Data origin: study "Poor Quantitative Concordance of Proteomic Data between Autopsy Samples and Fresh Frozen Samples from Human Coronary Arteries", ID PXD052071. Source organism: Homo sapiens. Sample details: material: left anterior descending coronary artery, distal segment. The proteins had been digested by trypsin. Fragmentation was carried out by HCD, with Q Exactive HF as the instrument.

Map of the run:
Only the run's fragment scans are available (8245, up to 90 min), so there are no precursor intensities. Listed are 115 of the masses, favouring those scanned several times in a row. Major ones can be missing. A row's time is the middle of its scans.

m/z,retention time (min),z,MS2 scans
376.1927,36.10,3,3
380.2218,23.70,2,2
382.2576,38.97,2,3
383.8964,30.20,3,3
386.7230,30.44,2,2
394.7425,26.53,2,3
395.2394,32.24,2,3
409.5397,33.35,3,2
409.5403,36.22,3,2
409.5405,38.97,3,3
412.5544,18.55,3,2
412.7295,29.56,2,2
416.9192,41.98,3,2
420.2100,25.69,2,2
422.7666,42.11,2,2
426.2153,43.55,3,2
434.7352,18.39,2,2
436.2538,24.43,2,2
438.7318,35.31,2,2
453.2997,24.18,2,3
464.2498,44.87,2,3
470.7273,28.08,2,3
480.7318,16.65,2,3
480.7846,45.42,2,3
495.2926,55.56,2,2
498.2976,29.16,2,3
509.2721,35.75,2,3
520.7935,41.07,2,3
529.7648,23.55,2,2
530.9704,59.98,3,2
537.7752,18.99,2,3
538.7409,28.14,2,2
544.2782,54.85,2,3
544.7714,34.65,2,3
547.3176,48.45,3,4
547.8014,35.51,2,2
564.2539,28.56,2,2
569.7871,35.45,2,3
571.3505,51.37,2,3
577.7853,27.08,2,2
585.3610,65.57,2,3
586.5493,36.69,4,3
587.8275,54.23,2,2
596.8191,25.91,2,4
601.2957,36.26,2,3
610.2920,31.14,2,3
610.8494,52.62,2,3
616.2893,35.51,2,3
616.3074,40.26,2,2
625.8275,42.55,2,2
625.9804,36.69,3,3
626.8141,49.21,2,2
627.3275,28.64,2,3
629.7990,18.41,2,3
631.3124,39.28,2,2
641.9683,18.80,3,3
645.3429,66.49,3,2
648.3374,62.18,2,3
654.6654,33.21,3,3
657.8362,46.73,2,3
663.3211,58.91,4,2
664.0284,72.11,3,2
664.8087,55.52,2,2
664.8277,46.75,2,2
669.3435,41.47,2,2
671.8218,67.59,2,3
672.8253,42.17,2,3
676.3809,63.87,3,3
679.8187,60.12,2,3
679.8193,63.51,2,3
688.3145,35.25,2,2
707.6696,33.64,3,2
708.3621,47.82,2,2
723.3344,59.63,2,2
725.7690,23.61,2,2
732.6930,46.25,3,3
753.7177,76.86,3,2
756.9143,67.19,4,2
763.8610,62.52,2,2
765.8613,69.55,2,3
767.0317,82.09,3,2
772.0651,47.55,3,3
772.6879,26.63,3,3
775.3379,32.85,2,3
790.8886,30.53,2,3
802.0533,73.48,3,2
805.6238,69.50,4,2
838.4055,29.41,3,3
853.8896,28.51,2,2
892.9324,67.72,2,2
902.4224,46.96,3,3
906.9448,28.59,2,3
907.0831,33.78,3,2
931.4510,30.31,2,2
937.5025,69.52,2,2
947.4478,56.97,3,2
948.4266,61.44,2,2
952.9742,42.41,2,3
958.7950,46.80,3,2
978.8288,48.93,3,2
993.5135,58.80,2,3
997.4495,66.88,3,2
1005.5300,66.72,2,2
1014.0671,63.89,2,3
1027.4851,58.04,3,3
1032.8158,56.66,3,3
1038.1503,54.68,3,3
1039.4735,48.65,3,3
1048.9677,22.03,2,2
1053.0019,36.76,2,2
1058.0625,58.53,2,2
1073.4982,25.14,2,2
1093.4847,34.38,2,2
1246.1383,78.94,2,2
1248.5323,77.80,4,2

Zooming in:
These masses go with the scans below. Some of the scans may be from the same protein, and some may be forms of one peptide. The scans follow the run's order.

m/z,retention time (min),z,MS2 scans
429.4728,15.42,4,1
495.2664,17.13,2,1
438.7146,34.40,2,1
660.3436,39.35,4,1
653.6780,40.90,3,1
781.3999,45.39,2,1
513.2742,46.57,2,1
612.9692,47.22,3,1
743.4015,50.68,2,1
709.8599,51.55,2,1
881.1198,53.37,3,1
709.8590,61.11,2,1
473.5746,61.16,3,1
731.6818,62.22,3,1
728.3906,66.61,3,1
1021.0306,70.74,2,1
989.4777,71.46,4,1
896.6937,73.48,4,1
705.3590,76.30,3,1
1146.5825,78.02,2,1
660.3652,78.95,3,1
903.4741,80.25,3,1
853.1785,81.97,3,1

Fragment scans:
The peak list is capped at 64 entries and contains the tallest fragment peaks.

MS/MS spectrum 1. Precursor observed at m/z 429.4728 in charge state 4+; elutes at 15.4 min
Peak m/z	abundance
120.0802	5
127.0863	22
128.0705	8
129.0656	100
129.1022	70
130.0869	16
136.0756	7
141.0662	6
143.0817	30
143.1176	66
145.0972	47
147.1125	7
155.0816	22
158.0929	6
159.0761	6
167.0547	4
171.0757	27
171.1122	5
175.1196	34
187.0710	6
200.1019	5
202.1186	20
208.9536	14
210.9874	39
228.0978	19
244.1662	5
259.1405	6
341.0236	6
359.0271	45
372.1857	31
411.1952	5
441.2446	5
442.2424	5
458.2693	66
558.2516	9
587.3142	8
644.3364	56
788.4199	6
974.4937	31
Annotated peaks: none made
Assignment: not identified

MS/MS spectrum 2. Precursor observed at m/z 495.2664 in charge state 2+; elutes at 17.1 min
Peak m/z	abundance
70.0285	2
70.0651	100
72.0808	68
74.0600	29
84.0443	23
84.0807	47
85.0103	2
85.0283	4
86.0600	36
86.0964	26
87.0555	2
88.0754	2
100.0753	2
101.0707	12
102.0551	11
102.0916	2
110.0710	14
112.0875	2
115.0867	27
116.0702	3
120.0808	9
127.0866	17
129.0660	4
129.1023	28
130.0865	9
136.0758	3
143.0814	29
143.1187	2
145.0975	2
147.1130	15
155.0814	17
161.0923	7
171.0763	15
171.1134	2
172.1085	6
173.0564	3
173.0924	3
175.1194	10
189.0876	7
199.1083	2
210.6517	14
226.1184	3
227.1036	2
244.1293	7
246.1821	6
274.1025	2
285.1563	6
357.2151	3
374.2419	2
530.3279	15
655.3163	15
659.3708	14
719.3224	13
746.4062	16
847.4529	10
Annotated peaks: y1 147.1130, y2 246.1821, y3 374.2419, y5 530.3279, y6 659.3708, y7 746.4062, y8 847.4529, b2 143.0814, b3 244.1293, y1-H2O 129.1023, y1-NH3 130.0865, y3-NH3 357.2151, b3-H2O 226.1184, a2 115.0867, internal SEG 274.1025, internal GVQ 285.1563, imm(V) 72.0808, imm(T) 74.0600, imm(E-H2O) 84.0443, imm(K-NH3) 84.0807, imm(Q) 101.0707, imm(E) 102.0551
Assignment: AATSEGVQVK
Confidence: secure
Next best: none found

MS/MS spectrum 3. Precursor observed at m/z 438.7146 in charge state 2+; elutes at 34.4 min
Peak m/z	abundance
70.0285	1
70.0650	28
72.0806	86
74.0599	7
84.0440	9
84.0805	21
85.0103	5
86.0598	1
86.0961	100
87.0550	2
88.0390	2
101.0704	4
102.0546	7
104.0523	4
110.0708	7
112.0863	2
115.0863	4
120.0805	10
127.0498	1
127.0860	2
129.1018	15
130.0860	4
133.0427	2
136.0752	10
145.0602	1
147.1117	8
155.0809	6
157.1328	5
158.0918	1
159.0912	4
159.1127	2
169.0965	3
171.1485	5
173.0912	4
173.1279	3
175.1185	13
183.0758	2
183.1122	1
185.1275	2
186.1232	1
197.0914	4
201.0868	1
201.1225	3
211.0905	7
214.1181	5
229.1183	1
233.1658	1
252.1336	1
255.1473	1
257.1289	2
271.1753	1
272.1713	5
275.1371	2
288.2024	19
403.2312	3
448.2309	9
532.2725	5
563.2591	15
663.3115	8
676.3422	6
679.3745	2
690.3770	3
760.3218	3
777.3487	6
Annotated peaks: y1 175.1185, y2 288.2024, y3 403.2312, y4 532.2725, y5 663.3115, y6 777.3487, b2 214.1181, y1-NH3 158.0918, y2-NH3 271.1753, y6-NH3 760.3218, b2-NH3 197.0914, a2 186.1232, internal DL-CO 201.1225, internal DL 229.1183, imm(V) 72.0806, imm(E-H2O) 84.0440, imm(L/I) 86.0961, imm(N) 87.0550, imm(D) 88.0390, imm(E) 102.0546, imm(M) 104.0523, imm(R-NH3) 112.0863
Assignment: VNMEDLR
Confidence: secure
Next best: none found

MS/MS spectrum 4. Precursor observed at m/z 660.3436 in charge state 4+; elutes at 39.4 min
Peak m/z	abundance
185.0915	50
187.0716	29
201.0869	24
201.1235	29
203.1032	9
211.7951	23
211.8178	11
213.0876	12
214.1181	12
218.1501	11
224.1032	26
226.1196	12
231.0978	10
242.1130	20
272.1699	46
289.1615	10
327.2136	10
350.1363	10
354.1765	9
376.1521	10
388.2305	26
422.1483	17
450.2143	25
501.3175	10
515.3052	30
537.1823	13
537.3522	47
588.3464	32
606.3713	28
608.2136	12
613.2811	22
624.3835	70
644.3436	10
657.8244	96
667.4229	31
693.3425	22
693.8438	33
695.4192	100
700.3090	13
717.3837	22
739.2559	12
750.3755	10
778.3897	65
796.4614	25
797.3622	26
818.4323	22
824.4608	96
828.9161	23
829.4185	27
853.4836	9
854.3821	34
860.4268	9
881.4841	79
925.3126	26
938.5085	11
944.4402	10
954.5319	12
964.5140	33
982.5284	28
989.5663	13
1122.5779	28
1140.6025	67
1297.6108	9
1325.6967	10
Annotated peaks: y2 272.1699, y4 515.3052, y5 644.3436, y7 860.4268, y12++ 657.8244, y13++ 693.3425, y15++ 778.3897, y16++ 828.9161, b3 327.2136, b5 537.3522, b6 624.3835, b7 695.4192, b8 824.4608, b9 881.4841, b10 982.5284, b12 1140.6025, y8-NH3 944.4402, y12-NH3 1297.6108, b6-H2O 606.3713, b10-H2O 964.5140, b12-H2O 1122.5779, a7 667.4229, a9 853.4836, a10 954.5319, internal TT-H2O 185.0915, internal EG 187.0716, internal AE 201.0869, internal LS 201.1235, internal TT 203.1032, internal PAG 226.1196, internal PAGQ 354.1765, y13++ M+1 693.8438, y16++ M+1 829.4185
Assignment: RLGPLSAEGTTGLAPAGQTSEESRPR
Confidence: secure
Next best: none found

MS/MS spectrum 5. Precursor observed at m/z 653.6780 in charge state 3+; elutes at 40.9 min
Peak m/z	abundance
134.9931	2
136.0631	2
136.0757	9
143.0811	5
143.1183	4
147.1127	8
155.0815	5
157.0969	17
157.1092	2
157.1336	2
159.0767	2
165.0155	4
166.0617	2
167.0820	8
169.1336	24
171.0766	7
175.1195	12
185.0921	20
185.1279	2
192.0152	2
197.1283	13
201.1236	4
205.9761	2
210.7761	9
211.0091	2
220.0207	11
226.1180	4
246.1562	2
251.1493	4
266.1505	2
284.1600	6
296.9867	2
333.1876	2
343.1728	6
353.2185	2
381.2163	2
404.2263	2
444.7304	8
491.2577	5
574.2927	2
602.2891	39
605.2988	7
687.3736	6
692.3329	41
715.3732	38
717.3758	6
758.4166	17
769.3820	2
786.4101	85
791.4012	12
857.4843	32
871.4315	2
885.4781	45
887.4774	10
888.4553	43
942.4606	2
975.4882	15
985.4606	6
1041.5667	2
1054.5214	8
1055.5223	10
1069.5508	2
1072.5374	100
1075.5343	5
Annotated peaks: y1 175.1195, y2 246.1562, y3 333.1876, y4 404.2263, y5 491.2577, y6 605.2988, y7 692.3329, y8 791.4012, y9 888.4553, y9++ 444.7304, y10 975.4882, y11 1072.5374, b3 343.1728, b6 602.2891, b7 715.3732, b8 786.4101, b9 885.4781, y1-H2O 157.1092, y9-NH3 871.4315, y11-H2O 1054.5214, b8-NH3 769.3820, a6 574.2927, a7 687.3736, a8 758.4166, a9 857.4843, internal PS-CO 157.0969, internal AL-CO 157.1336, internal SA 159.0767, internal PS-H2O 167.0820, internal VP-CO 169.1336, internal PS 185.0921, internal AL 185.1279, internal VP 197.1283, internal VPS-H2O 266.1505, internal VPS 284.1600, internal VPSP 381.2163, y11-H2O M+1 1055.5223
Assignment: RAN[Deamidated]TSALAVPSPVSNSASAR selected as M+2
Confidence: probable
Next best: none found

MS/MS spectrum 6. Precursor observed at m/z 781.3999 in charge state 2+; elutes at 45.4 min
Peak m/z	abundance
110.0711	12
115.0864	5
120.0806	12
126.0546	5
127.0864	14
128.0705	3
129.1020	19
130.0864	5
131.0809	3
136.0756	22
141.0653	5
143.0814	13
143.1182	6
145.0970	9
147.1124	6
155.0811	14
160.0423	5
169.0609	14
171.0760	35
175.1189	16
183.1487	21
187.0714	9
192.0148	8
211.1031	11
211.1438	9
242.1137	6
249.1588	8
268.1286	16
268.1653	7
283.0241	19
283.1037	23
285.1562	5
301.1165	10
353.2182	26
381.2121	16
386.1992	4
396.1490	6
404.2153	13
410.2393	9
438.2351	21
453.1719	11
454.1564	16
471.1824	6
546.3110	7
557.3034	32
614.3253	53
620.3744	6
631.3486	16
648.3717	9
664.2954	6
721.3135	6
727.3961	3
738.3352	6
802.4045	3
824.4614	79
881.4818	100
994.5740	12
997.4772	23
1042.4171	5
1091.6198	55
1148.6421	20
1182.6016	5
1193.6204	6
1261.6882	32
Annotated peaks: none made
Assignment: unidentified

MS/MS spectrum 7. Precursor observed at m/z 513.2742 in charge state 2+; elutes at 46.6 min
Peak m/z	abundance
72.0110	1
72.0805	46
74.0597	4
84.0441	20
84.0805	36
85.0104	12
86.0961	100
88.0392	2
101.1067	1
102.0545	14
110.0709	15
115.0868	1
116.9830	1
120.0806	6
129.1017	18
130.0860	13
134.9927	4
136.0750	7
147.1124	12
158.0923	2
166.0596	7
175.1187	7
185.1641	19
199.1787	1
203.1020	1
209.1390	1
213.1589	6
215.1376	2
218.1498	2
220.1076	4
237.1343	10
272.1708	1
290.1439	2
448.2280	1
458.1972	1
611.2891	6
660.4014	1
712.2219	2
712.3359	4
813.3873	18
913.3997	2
Annotated peaks: y1 175.1187, y3 448.2280, y4 611.2891, y5 712.3359, y6 813.3873, b2 213.1589, y1-NH3 158.0923, a2 185.1641, internal TT 203.1020, internal LT 215.1376, imm(V) 72.0805, imm(T) 74.0597, imm(L/I) 86.0961, imm(Y) 136.0750
Assignment: VLTTYSWR
Confidence: secure
Next best: none found

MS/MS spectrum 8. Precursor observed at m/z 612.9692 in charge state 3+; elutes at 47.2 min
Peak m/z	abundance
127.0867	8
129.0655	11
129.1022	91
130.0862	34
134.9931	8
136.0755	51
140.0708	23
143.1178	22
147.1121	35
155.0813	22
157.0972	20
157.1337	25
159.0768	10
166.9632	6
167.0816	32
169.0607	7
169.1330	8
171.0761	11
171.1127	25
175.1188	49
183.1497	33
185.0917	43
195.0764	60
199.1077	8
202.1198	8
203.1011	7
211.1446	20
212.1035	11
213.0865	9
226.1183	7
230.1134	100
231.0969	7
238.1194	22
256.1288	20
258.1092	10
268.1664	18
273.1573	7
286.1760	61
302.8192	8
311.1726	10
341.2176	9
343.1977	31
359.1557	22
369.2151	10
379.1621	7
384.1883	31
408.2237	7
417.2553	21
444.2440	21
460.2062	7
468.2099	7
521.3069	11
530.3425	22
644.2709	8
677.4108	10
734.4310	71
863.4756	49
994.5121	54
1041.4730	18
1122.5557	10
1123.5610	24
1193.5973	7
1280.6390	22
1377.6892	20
Annotated peaks: y1 147.1121, y3 417.2553, y4 530.3425, y5 677.4108, y6 734.4310, y7 863.4756, y8 994.5121, y9 1122.5557, y10 1193.5973, y11 1280.6390, y12 1377.6892, b2 230.1134, b3 359.1557, b4 460.2062, y1-H2O 129.1022, y1-NH3 130.0862, b2-H2O 212.1035, b2-NH3 213.0865, a2 202.1198, internal PSA-H2O 238.1194, internal PSA 256.1288, internal PSAQ 384.1883, internal PSAQME 644.2709
Assignment: TQETPSAQMEGFLNRK
Confidence: secure
Next best: none found

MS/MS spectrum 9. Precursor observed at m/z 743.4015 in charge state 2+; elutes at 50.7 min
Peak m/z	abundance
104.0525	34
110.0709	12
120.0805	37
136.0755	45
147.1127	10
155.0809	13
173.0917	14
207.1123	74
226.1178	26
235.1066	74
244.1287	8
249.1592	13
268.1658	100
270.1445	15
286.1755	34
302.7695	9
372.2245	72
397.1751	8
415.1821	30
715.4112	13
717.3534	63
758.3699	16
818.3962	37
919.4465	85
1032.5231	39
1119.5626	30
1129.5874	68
Annotated peaks: y1 147.1127, y3 372.2245, y6 715.4112, y10 1129.5874, b2 173.0917, b3 286.1755, b2-H2O 155.0809, b3-H2O 268.1658, internal PQ 226.1178, internal PSET 415.1821, imm(F) 120.0805
Assignment: ATLAPSETPFVPQK
Confidence: secure
Next best: none found
Further peaks fit a co-eluting peptide: SFMSLTTPTQSER (2+, m/z 742.86): b2 235.1066, y6 717.3534, y7 818.3962, y8 919.4465, y9 1032.5231, y10 1119.5626

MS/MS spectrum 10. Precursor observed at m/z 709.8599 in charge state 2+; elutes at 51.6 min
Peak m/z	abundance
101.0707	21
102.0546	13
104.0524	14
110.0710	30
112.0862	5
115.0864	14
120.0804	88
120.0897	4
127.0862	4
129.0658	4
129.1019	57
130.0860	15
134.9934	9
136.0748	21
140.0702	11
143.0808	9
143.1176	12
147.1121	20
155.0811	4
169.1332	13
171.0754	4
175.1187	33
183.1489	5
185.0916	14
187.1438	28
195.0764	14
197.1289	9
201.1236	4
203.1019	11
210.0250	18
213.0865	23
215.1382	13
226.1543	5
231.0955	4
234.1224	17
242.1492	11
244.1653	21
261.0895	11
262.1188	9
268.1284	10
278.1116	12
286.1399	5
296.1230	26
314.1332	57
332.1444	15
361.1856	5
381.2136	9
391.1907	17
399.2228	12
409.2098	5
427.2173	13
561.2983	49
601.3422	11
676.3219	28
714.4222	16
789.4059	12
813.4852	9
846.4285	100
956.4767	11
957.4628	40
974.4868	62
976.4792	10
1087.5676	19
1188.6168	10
Annotated peaks: y1 175.1187, y3 391.1907, y5 561.2983, y6 676.3219, y7 789.4059, y8 846.4285, y9 974.4868, y10 1087.5676, y11 1188.6168, b2 231.0955, b3 332.1444, y9-H2O 956.4767, y9-NH3 957.4628, b2-H2O 213.0865, b3-H2O 314.1332, b4-H2O 427.2173, a1 102.0546, a2 203.1019, internal TI-CO 187.1438, internal TI-H2O 197.1289, internal LS 201.1236, internal TI 215.1382, internal IQ 242.1492, internal GLD 286.1399, internal LDGL 399.2228, imm(Q) 101.0707, imm(R-NH3) 112.0862
Assignment: ETTIQGLDGLSER
Confidence: secure
Next best: none found

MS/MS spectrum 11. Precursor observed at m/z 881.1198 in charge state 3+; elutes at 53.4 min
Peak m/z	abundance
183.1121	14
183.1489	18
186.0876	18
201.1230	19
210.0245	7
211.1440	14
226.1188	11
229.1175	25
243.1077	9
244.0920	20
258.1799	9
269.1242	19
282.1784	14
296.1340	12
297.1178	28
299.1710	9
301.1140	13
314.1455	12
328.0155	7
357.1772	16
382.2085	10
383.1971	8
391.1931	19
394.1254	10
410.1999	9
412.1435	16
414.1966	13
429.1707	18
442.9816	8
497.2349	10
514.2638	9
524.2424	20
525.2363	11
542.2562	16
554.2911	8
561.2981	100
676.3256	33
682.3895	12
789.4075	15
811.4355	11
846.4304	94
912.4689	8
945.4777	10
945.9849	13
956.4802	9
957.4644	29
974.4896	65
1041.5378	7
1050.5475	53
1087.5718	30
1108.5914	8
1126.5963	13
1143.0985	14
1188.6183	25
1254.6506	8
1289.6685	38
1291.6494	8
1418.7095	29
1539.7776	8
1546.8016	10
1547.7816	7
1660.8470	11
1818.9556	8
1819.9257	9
Against scan 10, the neutral mass is about 1222.63 Da heavier. Recurring here: scan 10's y3, y5, y6, y7, y8, y9, y10 and y11.
Annotated peaks: y3 391.1931, y5 561.2981, y6 676.3256, y7 789.4075, y8 846.4304, y9 974.4896, y10 1087.5718, y11 1188.6183, y12 1289.6685, y13 1418.7095, y14 1546.8016, y15 1660.8470, y18++ 945.4777, y20++ 1050.5475, y23++ 1143.0985, b2 229.1175, b3 357.1772, b4 414.1966, b6 542.2562, y9-H2O 956.4802, y9-NH3 957.4644, y20-H2O++ 1041.5378, b6-H2O 524.2424, a2 201.1230, a6 514.2638, internal PL-CO 183.1489, internal QG 186.0876, internal PL 211.1440, internal GAP 226.1188, internal QGG 243.1077, internal DQ 244.0920, internal APL 282.1784, internal IQG 299.1710, internal DQG 301.1140, internal QGGA 314.1455, internal PLAGTN 554.2911, y18++ M+1 945.9849
Assignment: LDQGGAPLAGTNKETTIQGLDGLSER
Confidence: secure
Next best: none found

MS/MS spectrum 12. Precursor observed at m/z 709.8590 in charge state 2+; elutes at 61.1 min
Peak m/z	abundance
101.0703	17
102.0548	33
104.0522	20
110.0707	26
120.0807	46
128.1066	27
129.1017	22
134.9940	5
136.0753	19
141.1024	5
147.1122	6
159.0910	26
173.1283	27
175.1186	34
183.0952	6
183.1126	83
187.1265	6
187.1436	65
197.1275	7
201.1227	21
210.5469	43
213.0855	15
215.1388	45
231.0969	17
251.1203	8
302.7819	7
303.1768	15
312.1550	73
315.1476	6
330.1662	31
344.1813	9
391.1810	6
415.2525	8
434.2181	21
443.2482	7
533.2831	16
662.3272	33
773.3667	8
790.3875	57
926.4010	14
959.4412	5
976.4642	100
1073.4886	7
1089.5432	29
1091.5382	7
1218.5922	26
Annotated peaks: y1 175.1186, y2 303.1768, y3 434.2181, y4 533.2831, y5 662.3272, y6 790.3875, y7 976.4642, y8 1089.5432, y9 1218.5922, b2 201.1227, b3 330.1662, b4 443.2482, y6-NH3 773.3667, y7-NH3 959.4412, b2-H2O 183.1126, b3-H2O 312.1550, a2 173.1283, a4 415.2525, internal TE-H2O 213.0855, internal TE 231.0969, internal TEI 344.1813, imm(Q) 101.0703, imm(E) 102.0548, imm(M) 104.0522, imm(W) 159.0910
Assignment: VTEIWQEVMQR
Confidence: secure
Next best: none found

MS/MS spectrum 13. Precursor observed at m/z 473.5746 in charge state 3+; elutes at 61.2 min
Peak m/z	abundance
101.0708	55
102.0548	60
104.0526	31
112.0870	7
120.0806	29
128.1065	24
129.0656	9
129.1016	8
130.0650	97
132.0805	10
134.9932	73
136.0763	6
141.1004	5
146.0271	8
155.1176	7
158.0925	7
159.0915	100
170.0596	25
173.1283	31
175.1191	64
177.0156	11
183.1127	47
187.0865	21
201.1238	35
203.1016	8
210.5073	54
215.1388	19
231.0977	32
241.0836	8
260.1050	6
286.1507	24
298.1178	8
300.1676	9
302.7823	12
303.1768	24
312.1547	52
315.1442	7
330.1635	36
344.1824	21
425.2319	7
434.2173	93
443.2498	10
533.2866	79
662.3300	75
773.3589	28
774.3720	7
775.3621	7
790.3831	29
The same neutral mass as scan 12, at another charge and at about the same time. Shared peaks include scan 12's b3, b4, y1, y2, y3, y4, y5 and y6.
Annotated peaks: y1 175.1191, y2 303.1768, y3 434.2173, y4 533.2866, y5 662.3300, y6 790.3831, b2 201.1238, b3 330.1635, b4 443.2498, y1-NH3 158.0925, y2-NH3 286.1507, y6-NH3 773.3589, b2-H2O 183.1127, b3-H2O 312.1547, a2 173.1283, internal TE-CO 203.1016, internal TE 231.0977, internal MQ 260.1050, internal WQ 315.1442, internal TEI 344.1824, imm(Q) 101.0708, imm(E) 102.0548, imm(M) 104.0526, imm(R-NH3) 112.0870, imm(W) 159.0915
Assignment: VTEIWQEVMQR
Confidence: secure
Next best: none found

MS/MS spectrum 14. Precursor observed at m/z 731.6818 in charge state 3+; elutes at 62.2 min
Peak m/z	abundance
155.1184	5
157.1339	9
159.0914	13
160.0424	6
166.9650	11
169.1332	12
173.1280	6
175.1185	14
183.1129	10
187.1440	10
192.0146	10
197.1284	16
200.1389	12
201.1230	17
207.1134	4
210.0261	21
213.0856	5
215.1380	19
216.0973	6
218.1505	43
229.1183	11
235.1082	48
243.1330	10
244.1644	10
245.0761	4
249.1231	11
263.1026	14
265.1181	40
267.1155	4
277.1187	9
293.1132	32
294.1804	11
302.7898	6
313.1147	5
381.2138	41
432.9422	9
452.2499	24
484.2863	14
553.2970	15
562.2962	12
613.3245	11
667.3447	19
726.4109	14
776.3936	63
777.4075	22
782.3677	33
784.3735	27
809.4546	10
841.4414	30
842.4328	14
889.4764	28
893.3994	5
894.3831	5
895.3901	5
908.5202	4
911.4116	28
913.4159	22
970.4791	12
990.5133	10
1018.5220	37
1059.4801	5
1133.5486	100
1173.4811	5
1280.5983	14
Annotated peaks: y2 218.1505, y3 381.2138, y4 452.2499, y5 553.2970, y6 667.3447, y7 782.3677, y8 911.4116, b2 293.1132, b4 562.2962, b6 776.3936, b7 889.4764, b8 1018.5220, b9 1133.5486, y2-H2O 200.1389, y2-NH3 201.1230, y8-H2O 893.3994, y8-NH3 894.3831, a2 265.1181, internal AY-CO 207.1134, internal EL-CO 215.1380, internal NT 216.0973, internal DL 229.1183, internal AY 235.1082, internal EL 243.1330, internal ED 245.0761, internal FE-CO 249.1231, internal DF 263.1026, internal FE 277.1187, internal LRVD 484.2863, y8-NH3 M+1 895.3901
Assignment: YELRVDLEDFEN[Deamidated]NTAYAK selected as M+2
Confidence: favoured
Next best: YELRVDLEDFENN[Deamidated]TAYAK selected as M+2 [outside chance]

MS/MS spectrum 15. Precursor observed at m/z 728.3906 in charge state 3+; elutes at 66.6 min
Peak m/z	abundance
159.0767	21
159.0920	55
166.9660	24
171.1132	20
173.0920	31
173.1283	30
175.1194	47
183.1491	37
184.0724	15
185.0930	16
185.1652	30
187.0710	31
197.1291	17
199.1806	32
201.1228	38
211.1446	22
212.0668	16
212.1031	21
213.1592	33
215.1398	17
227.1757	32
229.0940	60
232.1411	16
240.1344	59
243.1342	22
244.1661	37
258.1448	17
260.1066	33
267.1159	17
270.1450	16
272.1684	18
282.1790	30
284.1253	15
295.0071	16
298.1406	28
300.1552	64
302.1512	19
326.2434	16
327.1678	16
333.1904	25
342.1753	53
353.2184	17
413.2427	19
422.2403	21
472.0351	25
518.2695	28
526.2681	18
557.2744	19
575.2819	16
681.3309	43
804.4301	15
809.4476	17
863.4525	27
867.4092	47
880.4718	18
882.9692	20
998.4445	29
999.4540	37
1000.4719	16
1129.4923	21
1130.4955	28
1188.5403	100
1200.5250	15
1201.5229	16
Annotated peaks: y1 175.1194, y3 333.1904, y9 1188.5403, b2 187.0710, b3 300.1552, b4 413.2427, a2 159.0767, internal ILV 326.2434, imm(W) 159.0920
Assignment: GEILVIIEKPEEQWWSAR
Confidence: probable
Next best: none found

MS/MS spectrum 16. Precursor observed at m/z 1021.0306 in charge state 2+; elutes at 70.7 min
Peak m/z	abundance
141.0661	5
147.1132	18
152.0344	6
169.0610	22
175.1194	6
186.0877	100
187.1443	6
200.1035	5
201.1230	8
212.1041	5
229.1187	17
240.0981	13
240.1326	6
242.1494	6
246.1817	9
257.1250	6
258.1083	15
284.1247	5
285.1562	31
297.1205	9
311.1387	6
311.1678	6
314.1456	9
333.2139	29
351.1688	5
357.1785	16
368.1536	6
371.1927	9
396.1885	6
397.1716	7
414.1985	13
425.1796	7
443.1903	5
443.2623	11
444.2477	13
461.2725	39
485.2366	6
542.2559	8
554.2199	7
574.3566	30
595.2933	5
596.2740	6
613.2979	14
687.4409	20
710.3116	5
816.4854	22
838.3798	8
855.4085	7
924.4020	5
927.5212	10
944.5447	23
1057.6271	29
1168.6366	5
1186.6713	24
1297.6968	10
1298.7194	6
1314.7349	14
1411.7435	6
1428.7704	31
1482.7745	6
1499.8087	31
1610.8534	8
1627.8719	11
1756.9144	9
Annotated peaks: y1 147.1132, y2 246.1817, y3 333.2139, y4 461.2725, y5 574.3566, y6 687.4409, y7 816.4854, y8 944.5447, y9 1057.6271, y10 1186.6713, y11 1314.7349, y12 1428.7704, y13 1499.8087, y14 1627.8719, y15 1756.9144, b2 186.0877, b3 285.1562, b4 414.1985, b5 542.2559, b6 613.2979, y4-H2O 443.2623, y4-NH3 444.2477, y8-NH3 927.5212, y11-NH3 1297.6968, y12-NH3 1411.7435, y13-NH3 1482.7745, y14-NH3 1610.8534, b2-NH3 169.0610, b4-H2O 396.1885, b4-NH3 397.1716, b6-NH3 596.2740, b7-NH3 710.3116, internal QA 200.1035, internal VE-CO 201.1230, internal VE 229.1187, internal EQ-H2O 240.0981, internal LQ 242.1494, internal EQ 258.1083, internal QAN 314.1456, internal QVE 357.1785, internal QEL 371.1927, internal EQAN 443.1903, internal QVEQ 485.2366
Assignment: GQVEQANQELQELIQSVK
Confidence: secure
Next best: none found

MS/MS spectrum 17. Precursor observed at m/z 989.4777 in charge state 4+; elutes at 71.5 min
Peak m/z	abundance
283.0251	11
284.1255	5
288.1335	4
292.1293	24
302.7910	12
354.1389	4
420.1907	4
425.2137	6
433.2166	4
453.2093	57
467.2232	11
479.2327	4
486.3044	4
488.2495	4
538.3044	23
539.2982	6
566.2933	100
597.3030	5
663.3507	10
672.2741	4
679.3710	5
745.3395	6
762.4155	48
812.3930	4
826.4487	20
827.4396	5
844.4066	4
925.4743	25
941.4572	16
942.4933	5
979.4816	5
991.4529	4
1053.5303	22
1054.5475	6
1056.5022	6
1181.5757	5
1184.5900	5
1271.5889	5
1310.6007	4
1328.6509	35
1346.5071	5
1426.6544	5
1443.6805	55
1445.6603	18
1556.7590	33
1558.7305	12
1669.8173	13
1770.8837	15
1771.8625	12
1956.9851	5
Annotated peaks: y5 679.3710, y6 826.4487, y7 941.4572, y8 1056.5022, y9 1184.5900, y11 1328.6509, y12 1443.6805, y13 1556.7590, y14 1669.8173, y15 1770.8837, y16 1956.9851, b4 453.2093, b5 566.2933, b6 663.3507, b7 762.4155, b8 925.4743, b9 1053.5303, b10 1181.5757, y12-NH3 1426.6544, a4 425.2137, internal WT 288.1335, internal YQ 292.1293, internal SEH 354.1389, internal YQQ 420.1907, internal SEHI 467.2232, internal PVYQ 488.2495
Assignment: VSEHIPVYQQEENQTDVWTLLN[Deamidated]GSKDDFLIYDR selected as M+2
Confidence: probable
Next best: none found

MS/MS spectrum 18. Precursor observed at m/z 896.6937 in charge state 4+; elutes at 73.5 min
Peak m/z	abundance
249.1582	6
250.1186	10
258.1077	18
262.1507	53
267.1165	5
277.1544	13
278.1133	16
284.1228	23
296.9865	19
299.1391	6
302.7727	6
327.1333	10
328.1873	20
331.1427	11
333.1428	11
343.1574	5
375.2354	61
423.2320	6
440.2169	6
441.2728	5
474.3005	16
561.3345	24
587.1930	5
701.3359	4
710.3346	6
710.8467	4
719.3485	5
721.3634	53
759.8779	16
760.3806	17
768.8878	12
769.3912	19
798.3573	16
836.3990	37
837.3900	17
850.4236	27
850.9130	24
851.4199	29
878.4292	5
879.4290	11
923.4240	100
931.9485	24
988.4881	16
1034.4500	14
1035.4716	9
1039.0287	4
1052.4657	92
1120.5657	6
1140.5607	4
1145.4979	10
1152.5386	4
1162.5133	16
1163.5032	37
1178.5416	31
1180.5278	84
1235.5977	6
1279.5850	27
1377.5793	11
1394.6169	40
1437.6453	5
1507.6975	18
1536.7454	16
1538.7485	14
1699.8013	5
Annotated peaks: y2 262.1507, y3 375.2354, y4 474.3005, y5 561.3345, y6 721.3634, y7 836.3990, y8 923.4240, y9 1052.4657, y10 1180.5278, y11 1279.5850, y12 1394.6169, y13 1507.6975, b10 1120.5657, b11 1235.5977, b13++ 719.3485, b14 1536.7454, b14++ 768.8878, b15 1699.8013, b15++ 850.4236, b16++ 931.9485, b17++ 988.4881, y9-H2O 1034.4500, y10-H2O 1162.5133, y10-NH3 1163.5032, y12-NH3 1377.5793, y15-H2O++ 851.4199, b13-H2O++ 710.3346, b13-NH3++ 710.8467, b14-H2O++ 759.8779, b14-NH3++ 760.3806, internal YL-CO 249.1582, internal QE 258.1077, internal YL 277.1544, internal YY-CO 299.1391, internal YY 327.1333, internal VLD 328.1873, internal DVQ 343.1574, internal YYL 440.2169, internal LVLD 441.2728, b14++ M+1 769.3912
Assignment: IADAHLDRVEN[Deamidated]TTVYYLVLDVQESDC[Carbamidomethyl]SVLSR selected as M+2
Confidence: probable
Next best: none found

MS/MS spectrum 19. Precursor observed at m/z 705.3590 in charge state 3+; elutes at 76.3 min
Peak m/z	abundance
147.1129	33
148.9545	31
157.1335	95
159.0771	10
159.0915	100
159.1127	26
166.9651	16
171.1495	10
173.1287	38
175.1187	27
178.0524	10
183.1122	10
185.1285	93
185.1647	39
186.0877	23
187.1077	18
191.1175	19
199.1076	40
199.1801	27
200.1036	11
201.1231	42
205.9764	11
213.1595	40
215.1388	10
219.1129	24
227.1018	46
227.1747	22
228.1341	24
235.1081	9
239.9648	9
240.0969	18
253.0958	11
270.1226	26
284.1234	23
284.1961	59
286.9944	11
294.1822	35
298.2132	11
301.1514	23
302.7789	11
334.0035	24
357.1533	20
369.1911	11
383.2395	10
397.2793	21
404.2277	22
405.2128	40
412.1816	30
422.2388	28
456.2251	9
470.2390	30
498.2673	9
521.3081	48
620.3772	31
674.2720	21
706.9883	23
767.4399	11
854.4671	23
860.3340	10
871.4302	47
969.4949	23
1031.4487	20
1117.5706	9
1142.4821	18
Annotated peaks: y1 147.1129, y2 294.1822, y3 422.2388, y4 521.3081, y5 620.3772, y6 767.4399, y7 854.4671, y8 969.4949, b2 201.1231, y3-H2O 404.2277, y3-NH3 405.2128, b2-H2O 183.1122, b3-H2O 369.1911, b4-H2O 470.2390, a2 173.1287, internal PEG 284.1234, internal PEGQ 412.1816, internal PEGQFD 674.2720, imm(W) 159.0915
Assignment: LSWTVPEGQFDSFVVQFK
Confidence: secure
Next best: none found

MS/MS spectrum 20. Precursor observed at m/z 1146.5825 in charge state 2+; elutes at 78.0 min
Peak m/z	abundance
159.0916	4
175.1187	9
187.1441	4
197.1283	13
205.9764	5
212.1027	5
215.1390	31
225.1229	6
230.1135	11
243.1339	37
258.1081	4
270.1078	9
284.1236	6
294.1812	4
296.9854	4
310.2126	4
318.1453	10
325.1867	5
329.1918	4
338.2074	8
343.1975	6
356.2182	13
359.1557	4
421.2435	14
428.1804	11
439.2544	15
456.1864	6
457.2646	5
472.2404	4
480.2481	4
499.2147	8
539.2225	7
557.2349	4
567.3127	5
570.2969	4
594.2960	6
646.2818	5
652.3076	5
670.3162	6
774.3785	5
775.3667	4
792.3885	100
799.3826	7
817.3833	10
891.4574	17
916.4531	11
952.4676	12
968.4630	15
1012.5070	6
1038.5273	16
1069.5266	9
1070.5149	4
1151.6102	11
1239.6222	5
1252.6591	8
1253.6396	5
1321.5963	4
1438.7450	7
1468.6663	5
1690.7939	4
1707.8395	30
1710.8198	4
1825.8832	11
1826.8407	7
Annotated peaks: y2 294.1812, y4 480.2481, y7 792.3885, y8 891.4574, y9 1038.5273, y10 1151.6102, y11 1252.6591, y12 1438.7450, y15 1707.8395, b2 243.1339, b3 356.2182, b4 457.2646, y7-H2O 774.3785, y7-NH3 775.3667, b2-H2O 225.1229, b3-H2O 338.2074, b4-H2O 439.2544, b5-H2O 567.3127, a2 215.1390, internal VP 197.1283, internal TQ-H2O 212.1027, internal TQ 230.1135, internal PGD 270.1078, internal LTQ-H2O 325.1867, internal LTQ 343.1975, internal PTND 428.1804, internal PGDW 456.1864, internal PTNDA 499.2147, internal PGDWT 557.2349, internal PTNDAF 646.2818, internal PGDWTL 670.3162, imm(W) 159.0916
Assignment: ELLTQPGDWTLFVPTNDAFK
Confidence: secure
Next best: none found

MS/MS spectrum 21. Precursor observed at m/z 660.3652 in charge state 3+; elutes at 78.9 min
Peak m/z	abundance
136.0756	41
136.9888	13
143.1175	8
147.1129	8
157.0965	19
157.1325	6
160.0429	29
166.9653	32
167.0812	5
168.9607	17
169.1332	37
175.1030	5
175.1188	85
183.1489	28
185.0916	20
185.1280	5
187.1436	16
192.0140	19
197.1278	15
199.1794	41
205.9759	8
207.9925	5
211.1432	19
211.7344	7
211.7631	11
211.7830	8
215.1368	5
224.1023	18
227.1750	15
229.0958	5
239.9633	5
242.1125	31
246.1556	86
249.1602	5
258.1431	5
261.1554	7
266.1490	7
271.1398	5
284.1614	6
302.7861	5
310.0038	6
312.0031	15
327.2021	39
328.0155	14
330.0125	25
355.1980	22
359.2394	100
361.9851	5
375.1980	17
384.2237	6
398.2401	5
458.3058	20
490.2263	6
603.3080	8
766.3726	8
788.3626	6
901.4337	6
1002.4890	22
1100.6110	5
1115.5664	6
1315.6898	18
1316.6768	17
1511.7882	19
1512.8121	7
Annotated peaks: none made
Assignment: no confident match

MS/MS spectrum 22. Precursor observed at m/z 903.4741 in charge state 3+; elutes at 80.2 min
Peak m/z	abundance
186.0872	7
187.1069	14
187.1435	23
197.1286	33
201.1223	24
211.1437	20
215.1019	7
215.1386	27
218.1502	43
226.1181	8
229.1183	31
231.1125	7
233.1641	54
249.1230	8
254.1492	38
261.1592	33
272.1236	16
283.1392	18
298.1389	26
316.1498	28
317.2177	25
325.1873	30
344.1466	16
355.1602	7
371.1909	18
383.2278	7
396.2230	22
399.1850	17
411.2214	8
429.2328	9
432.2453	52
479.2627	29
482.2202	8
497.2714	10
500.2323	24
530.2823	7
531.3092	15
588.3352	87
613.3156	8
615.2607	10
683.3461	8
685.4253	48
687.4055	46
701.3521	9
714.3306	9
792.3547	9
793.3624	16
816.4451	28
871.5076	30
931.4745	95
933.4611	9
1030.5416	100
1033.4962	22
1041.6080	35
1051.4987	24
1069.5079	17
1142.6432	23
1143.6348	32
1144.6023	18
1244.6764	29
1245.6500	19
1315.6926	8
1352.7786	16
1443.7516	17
Annotated peaks: y2 218.1502, y3 317.2177, y4 432.2453, y5 531.3092, y6 588.3352, y7 687.4055, y8 816.4451, y9 931.4745, y10 1030.5416, y11 1143.6348, y12 1244.6764, b2 229.1183, b3 316.1498, b4 429.2328, b5 530.2823, b10 1069.5079, b3-H2O 298.1389, b4-H2O 411.2214, b6-H2O 613.3156, b10-H2O 1051.4987, a2 201.1223, internal VD-CO 187.1069, internal LT-CO 187.1435, internal PV 197.1286, internal VD 215.1019, internal LT 215.1386, internal PVG 254.1492, internal GVD 272.1236, internal PVGA 325.1873, internal VDE 344.1466, internal VGVD 371.1909, internal PVGAA 396.2230, internal PVGAAT 497.2714
Assignment: LDSLTTSFGFPVGAATLVDEVGVDVAK
Confidence: secure
Next best: none found

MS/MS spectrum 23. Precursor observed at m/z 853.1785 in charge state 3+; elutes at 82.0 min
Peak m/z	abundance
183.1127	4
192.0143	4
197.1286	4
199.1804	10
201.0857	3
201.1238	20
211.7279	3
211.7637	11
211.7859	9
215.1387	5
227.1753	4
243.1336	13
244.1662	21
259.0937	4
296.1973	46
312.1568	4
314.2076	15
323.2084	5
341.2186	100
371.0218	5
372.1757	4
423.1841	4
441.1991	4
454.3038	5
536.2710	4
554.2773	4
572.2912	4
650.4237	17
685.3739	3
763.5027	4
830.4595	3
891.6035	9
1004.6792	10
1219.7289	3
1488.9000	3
Annotated peaks: y2 244.1662, y3 341.2186, y4 454.3038, y6 650.4237, y7 763.5027, y8 891.6035, y9 1004.6792, y13 1488.9000, b2 201.1238, b3 314.2076, b6 685.3739, y3-H2O 323.2084, b2-H2O 183.1127, b3-H2O 296.1973, internal PV 197.1286, internal LL-CO 199.1804, internal AE 201.0857, internal LE-CO 215.1387, internal LL 227.1753, internal LE 243.1336, internal EE 259.0937, internal LEE 372.1757
Assignment: LSLLEELSLAENQLLKLPVLPPK
Confidence: secure
Next best: none found

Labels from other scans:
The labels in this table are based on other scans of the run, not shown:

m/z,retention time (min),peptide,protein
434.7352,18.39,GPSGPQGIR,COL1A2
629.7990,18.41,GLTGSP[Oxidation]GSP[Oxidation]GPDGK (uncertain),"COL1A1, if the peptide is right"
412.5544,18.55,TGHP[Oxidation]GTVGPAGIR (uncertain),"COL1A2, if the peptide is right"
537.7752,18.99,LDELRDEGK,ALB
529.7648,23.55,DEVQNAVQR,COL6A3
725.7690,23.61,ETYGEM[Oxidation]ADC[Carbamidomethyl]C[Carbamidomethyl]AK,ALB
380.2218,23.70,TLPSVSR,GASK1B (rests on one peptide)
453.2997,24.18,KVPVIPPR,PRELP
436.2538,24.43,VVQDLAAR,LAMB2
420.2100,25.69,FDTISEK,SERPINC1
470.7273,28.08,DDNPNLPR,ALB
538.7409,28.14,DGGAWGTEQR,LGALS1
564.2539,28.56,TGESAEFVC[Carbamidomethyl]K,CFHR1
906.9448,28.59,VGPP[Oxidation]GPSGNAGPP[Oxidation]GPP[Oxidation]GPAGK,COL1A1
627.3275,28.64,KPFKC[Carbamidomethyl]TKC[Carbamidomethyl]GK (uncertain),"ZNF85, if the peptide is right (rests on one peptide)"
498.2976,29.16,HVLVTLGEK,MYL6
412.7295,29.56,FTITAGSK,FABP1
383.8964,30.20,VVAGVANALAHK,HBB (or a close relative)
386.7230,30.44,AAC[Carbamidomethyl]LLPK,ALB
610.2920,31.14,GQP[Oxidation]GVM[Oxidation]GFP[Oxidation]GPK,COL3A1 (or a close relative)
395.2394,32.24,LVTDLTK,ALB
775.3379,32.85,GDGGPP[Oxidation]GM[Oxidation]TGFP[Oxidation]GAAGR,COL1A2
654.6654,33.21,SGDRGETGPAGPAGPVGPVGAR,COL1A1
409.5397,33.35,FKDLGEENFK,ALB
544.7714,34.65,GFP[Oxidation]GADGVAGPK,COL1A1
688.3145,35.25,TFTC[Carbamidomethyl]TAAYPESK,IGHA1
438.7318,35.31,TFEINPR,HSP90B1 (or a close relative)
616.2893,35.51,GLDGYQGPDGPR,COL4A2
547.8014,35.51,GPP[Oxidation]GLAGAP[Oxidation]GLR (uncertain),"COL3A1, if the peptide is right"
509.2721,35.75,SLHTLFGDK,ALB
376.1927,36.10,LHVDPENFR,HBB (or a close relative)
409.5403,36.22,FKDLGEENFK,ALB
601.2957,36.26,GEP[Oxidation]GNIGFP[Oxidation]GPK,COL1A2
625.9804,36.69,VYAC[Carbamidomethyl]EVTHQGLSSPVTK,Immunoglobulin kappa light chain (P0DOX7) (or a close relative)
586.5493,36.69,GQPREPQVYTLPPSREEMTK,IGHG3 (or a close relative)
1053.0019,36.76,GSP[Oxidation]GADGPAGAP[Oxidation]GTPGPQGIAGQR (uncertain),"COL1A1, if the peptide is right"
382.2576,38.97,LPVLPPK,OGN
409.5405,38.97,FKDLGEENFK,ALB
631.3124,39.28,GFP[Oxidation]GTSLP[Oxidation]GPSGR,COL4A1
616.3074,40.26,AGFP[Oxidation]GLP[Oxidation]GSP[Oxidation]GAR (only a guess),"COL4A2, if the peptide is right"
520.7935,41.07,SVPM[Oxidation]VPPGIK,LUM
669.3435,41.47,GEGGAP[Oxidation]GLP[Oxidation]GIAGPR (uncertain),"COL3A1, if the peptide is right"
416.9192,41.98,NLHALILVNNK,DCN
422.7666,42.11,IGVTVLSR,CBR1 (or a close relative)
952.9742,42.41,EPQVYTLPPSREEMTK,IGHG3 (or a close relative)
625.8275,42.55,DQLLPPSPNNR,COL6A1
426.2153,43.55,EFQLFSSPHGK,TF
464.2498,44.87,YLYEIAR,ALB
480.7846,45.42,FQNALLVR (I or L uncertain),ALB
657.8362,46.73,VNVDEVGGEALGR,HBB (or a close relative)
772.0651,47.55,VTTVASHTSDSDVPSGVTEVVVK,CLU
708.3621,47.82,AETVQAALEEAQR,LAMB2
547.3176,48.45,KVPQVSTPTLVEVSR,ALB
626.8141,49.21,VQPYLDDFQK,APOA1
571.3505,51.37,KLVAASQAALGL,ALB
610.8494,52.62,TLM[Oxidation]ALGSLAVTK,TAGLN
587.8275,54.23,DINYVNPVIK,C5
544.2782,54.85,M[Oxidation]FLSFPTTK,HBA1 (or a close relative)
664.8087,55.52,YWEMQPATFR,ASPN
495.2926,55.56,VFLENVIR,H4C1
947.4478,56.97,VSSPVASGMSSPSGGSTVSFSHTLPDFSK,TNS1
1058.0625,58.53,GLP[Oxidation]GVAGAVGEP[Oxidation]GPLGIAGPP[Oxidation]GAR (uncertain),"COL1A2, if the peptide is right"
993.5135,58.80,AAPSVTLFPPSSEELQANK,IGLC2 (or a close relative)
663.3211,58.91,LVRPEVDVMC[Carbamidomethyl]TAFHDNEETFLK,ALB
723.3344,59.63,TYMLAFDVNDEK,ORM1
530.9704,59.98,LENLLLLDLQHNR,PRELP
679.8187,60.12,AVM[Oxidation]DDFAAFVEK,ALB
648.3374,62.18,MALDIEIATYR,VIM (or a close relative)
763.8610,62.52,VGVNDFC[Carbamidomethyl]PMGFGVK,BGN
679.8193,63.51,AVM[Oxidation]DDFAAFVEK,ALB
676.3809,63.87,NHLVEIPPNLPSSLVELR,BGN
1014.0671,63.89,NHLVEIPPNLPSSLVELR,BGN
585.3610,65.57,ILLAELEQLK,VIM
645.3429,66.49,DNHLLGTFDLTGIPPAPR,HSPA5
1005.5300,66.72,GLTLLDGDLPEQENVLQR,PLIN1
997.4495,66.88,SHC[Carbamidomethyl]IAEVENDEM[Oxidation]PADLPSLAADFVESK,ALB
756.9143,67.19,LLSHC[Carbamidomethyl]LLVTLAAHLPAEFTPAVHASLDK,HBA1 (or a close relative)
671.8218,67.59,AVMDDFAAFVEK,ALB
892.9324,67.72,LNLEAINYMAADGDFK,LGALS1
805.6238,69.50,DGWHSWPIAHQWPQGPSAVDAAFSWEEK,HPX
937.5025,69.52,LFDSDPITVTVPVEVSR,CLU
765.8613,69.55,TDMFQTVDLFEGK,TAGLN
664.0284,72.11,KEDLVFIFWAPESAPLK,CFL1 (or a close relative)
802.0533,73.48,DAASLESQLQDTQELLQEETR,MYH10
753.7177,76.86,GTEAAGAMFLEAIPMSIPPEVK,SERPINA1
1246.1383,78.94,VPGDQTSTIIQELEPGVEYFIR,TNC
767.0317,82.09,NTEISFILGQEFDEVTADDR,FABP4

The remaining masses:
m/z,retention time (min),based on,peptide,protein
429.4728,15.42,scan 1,no label,-
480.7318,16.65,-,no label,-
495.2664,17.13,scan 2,AATSEGVQVK,MECP2
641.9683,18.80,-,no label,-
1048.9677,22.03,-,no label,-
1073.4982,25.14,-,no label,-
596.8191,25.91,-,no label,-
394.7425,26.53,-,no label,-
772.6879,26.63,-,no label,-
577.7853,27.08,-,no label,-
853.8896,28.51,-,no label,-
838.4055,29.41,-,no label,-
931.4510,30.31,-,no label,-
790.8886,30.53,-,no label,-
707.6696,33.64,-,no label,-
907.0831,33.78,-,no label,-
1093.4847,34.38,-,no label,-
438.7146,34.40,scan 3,VNMEDLR,SEPTIN11 (or a close relative)
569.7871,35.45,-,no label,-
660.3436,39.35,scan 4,RLGPLSAEGTTGLAPAGQTSEESRPR,TNXB (or a close relative)
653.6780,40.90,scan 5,RAN[Deamidated]TSALAVPSPVSNSASAR selected as M+2,LAMB2
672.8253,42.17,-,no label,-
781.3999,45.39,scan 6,no label,-
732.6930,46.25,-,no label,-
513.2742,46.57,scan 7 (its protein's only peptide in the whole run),VLTTYSWR,MMP23B (rests on one peptide)
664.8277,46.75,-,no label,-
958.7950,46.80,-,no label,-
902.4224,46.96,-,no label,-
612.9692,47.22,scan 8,TQETPSAQMEGFLNRK,SPTBN1
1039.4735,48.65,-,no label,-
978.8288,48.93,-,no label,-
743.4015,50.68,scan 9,ATLAPSETPFVPQK,ABI3BP
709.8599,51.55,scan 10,ETTIQGLDGLSER,ALDOB
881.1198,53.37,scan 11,LDQGGAPLAGTNKETTIQGLDGLSER,ALDOB
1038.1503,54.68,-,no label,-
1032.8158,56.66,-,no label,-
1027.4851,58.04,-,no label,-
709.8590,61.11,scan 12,VTEIWQEVMQR,SOD3
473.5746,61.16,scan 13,VTEIWQEVMQR,SOD3
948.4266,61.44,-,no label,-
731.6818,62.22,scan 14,YELRVDLEDFEN[Deamidated]NTAYAK selected as M+2 (uncertain),MFAP4
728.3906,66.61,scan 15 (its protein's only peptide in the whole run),GEILVIIEKPEEQWWSAR,CRKL (rests on one peptide)
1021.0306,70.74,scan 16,GQVEQANQELQELIQSVK,LAMB2
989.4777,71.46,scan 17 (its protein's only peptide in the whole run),VSEHIPVYQQEENQTDVWTLLN[Deamidated]GSKDDFLIYDR selected as M+2,SELENOP (rests on one peptide)
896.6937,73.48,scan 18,IADAHLDRVEN[Deamidated]TTVYYLVLDVQESDC[Carbamidomethyl]SVLSR selected as M+2,HRG
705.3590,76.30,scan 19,LSWTVPEGQFDSFVVQFK,TNXB
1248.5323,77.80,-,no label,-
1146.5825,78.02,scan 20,ELLTQPGDWTLFVPTNDAFK,POSTN
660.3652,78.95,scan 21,no label,-
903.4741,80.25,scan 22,LDSLTTSFGFPVGAATLVDEVGVDVAK,HADHA
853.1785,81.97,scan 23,LSLLEELSLAENQLLKLPVLPPK,OGN

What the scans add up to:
- Scans 4 and 19: 2 peptides of Tenascin-X (TNXB, P22105). These scans cover residues 1692-1709 and 3632-3657 of its 4244 residues. 1 of the peptides could also come from a close relative.
- Scans 5 and 16: 2 peptides of Laminin subunit beta-2 (LAMB2, P55268). These scans cover residues 1346-1365 and 1503-1520 of its 1798 residues.
- Scans 10 and 11: 2 peptides of Fructose-bisphosphate aldolase B (ALDOB, P05062). These scans cover residues 109-134 of its 364 residues.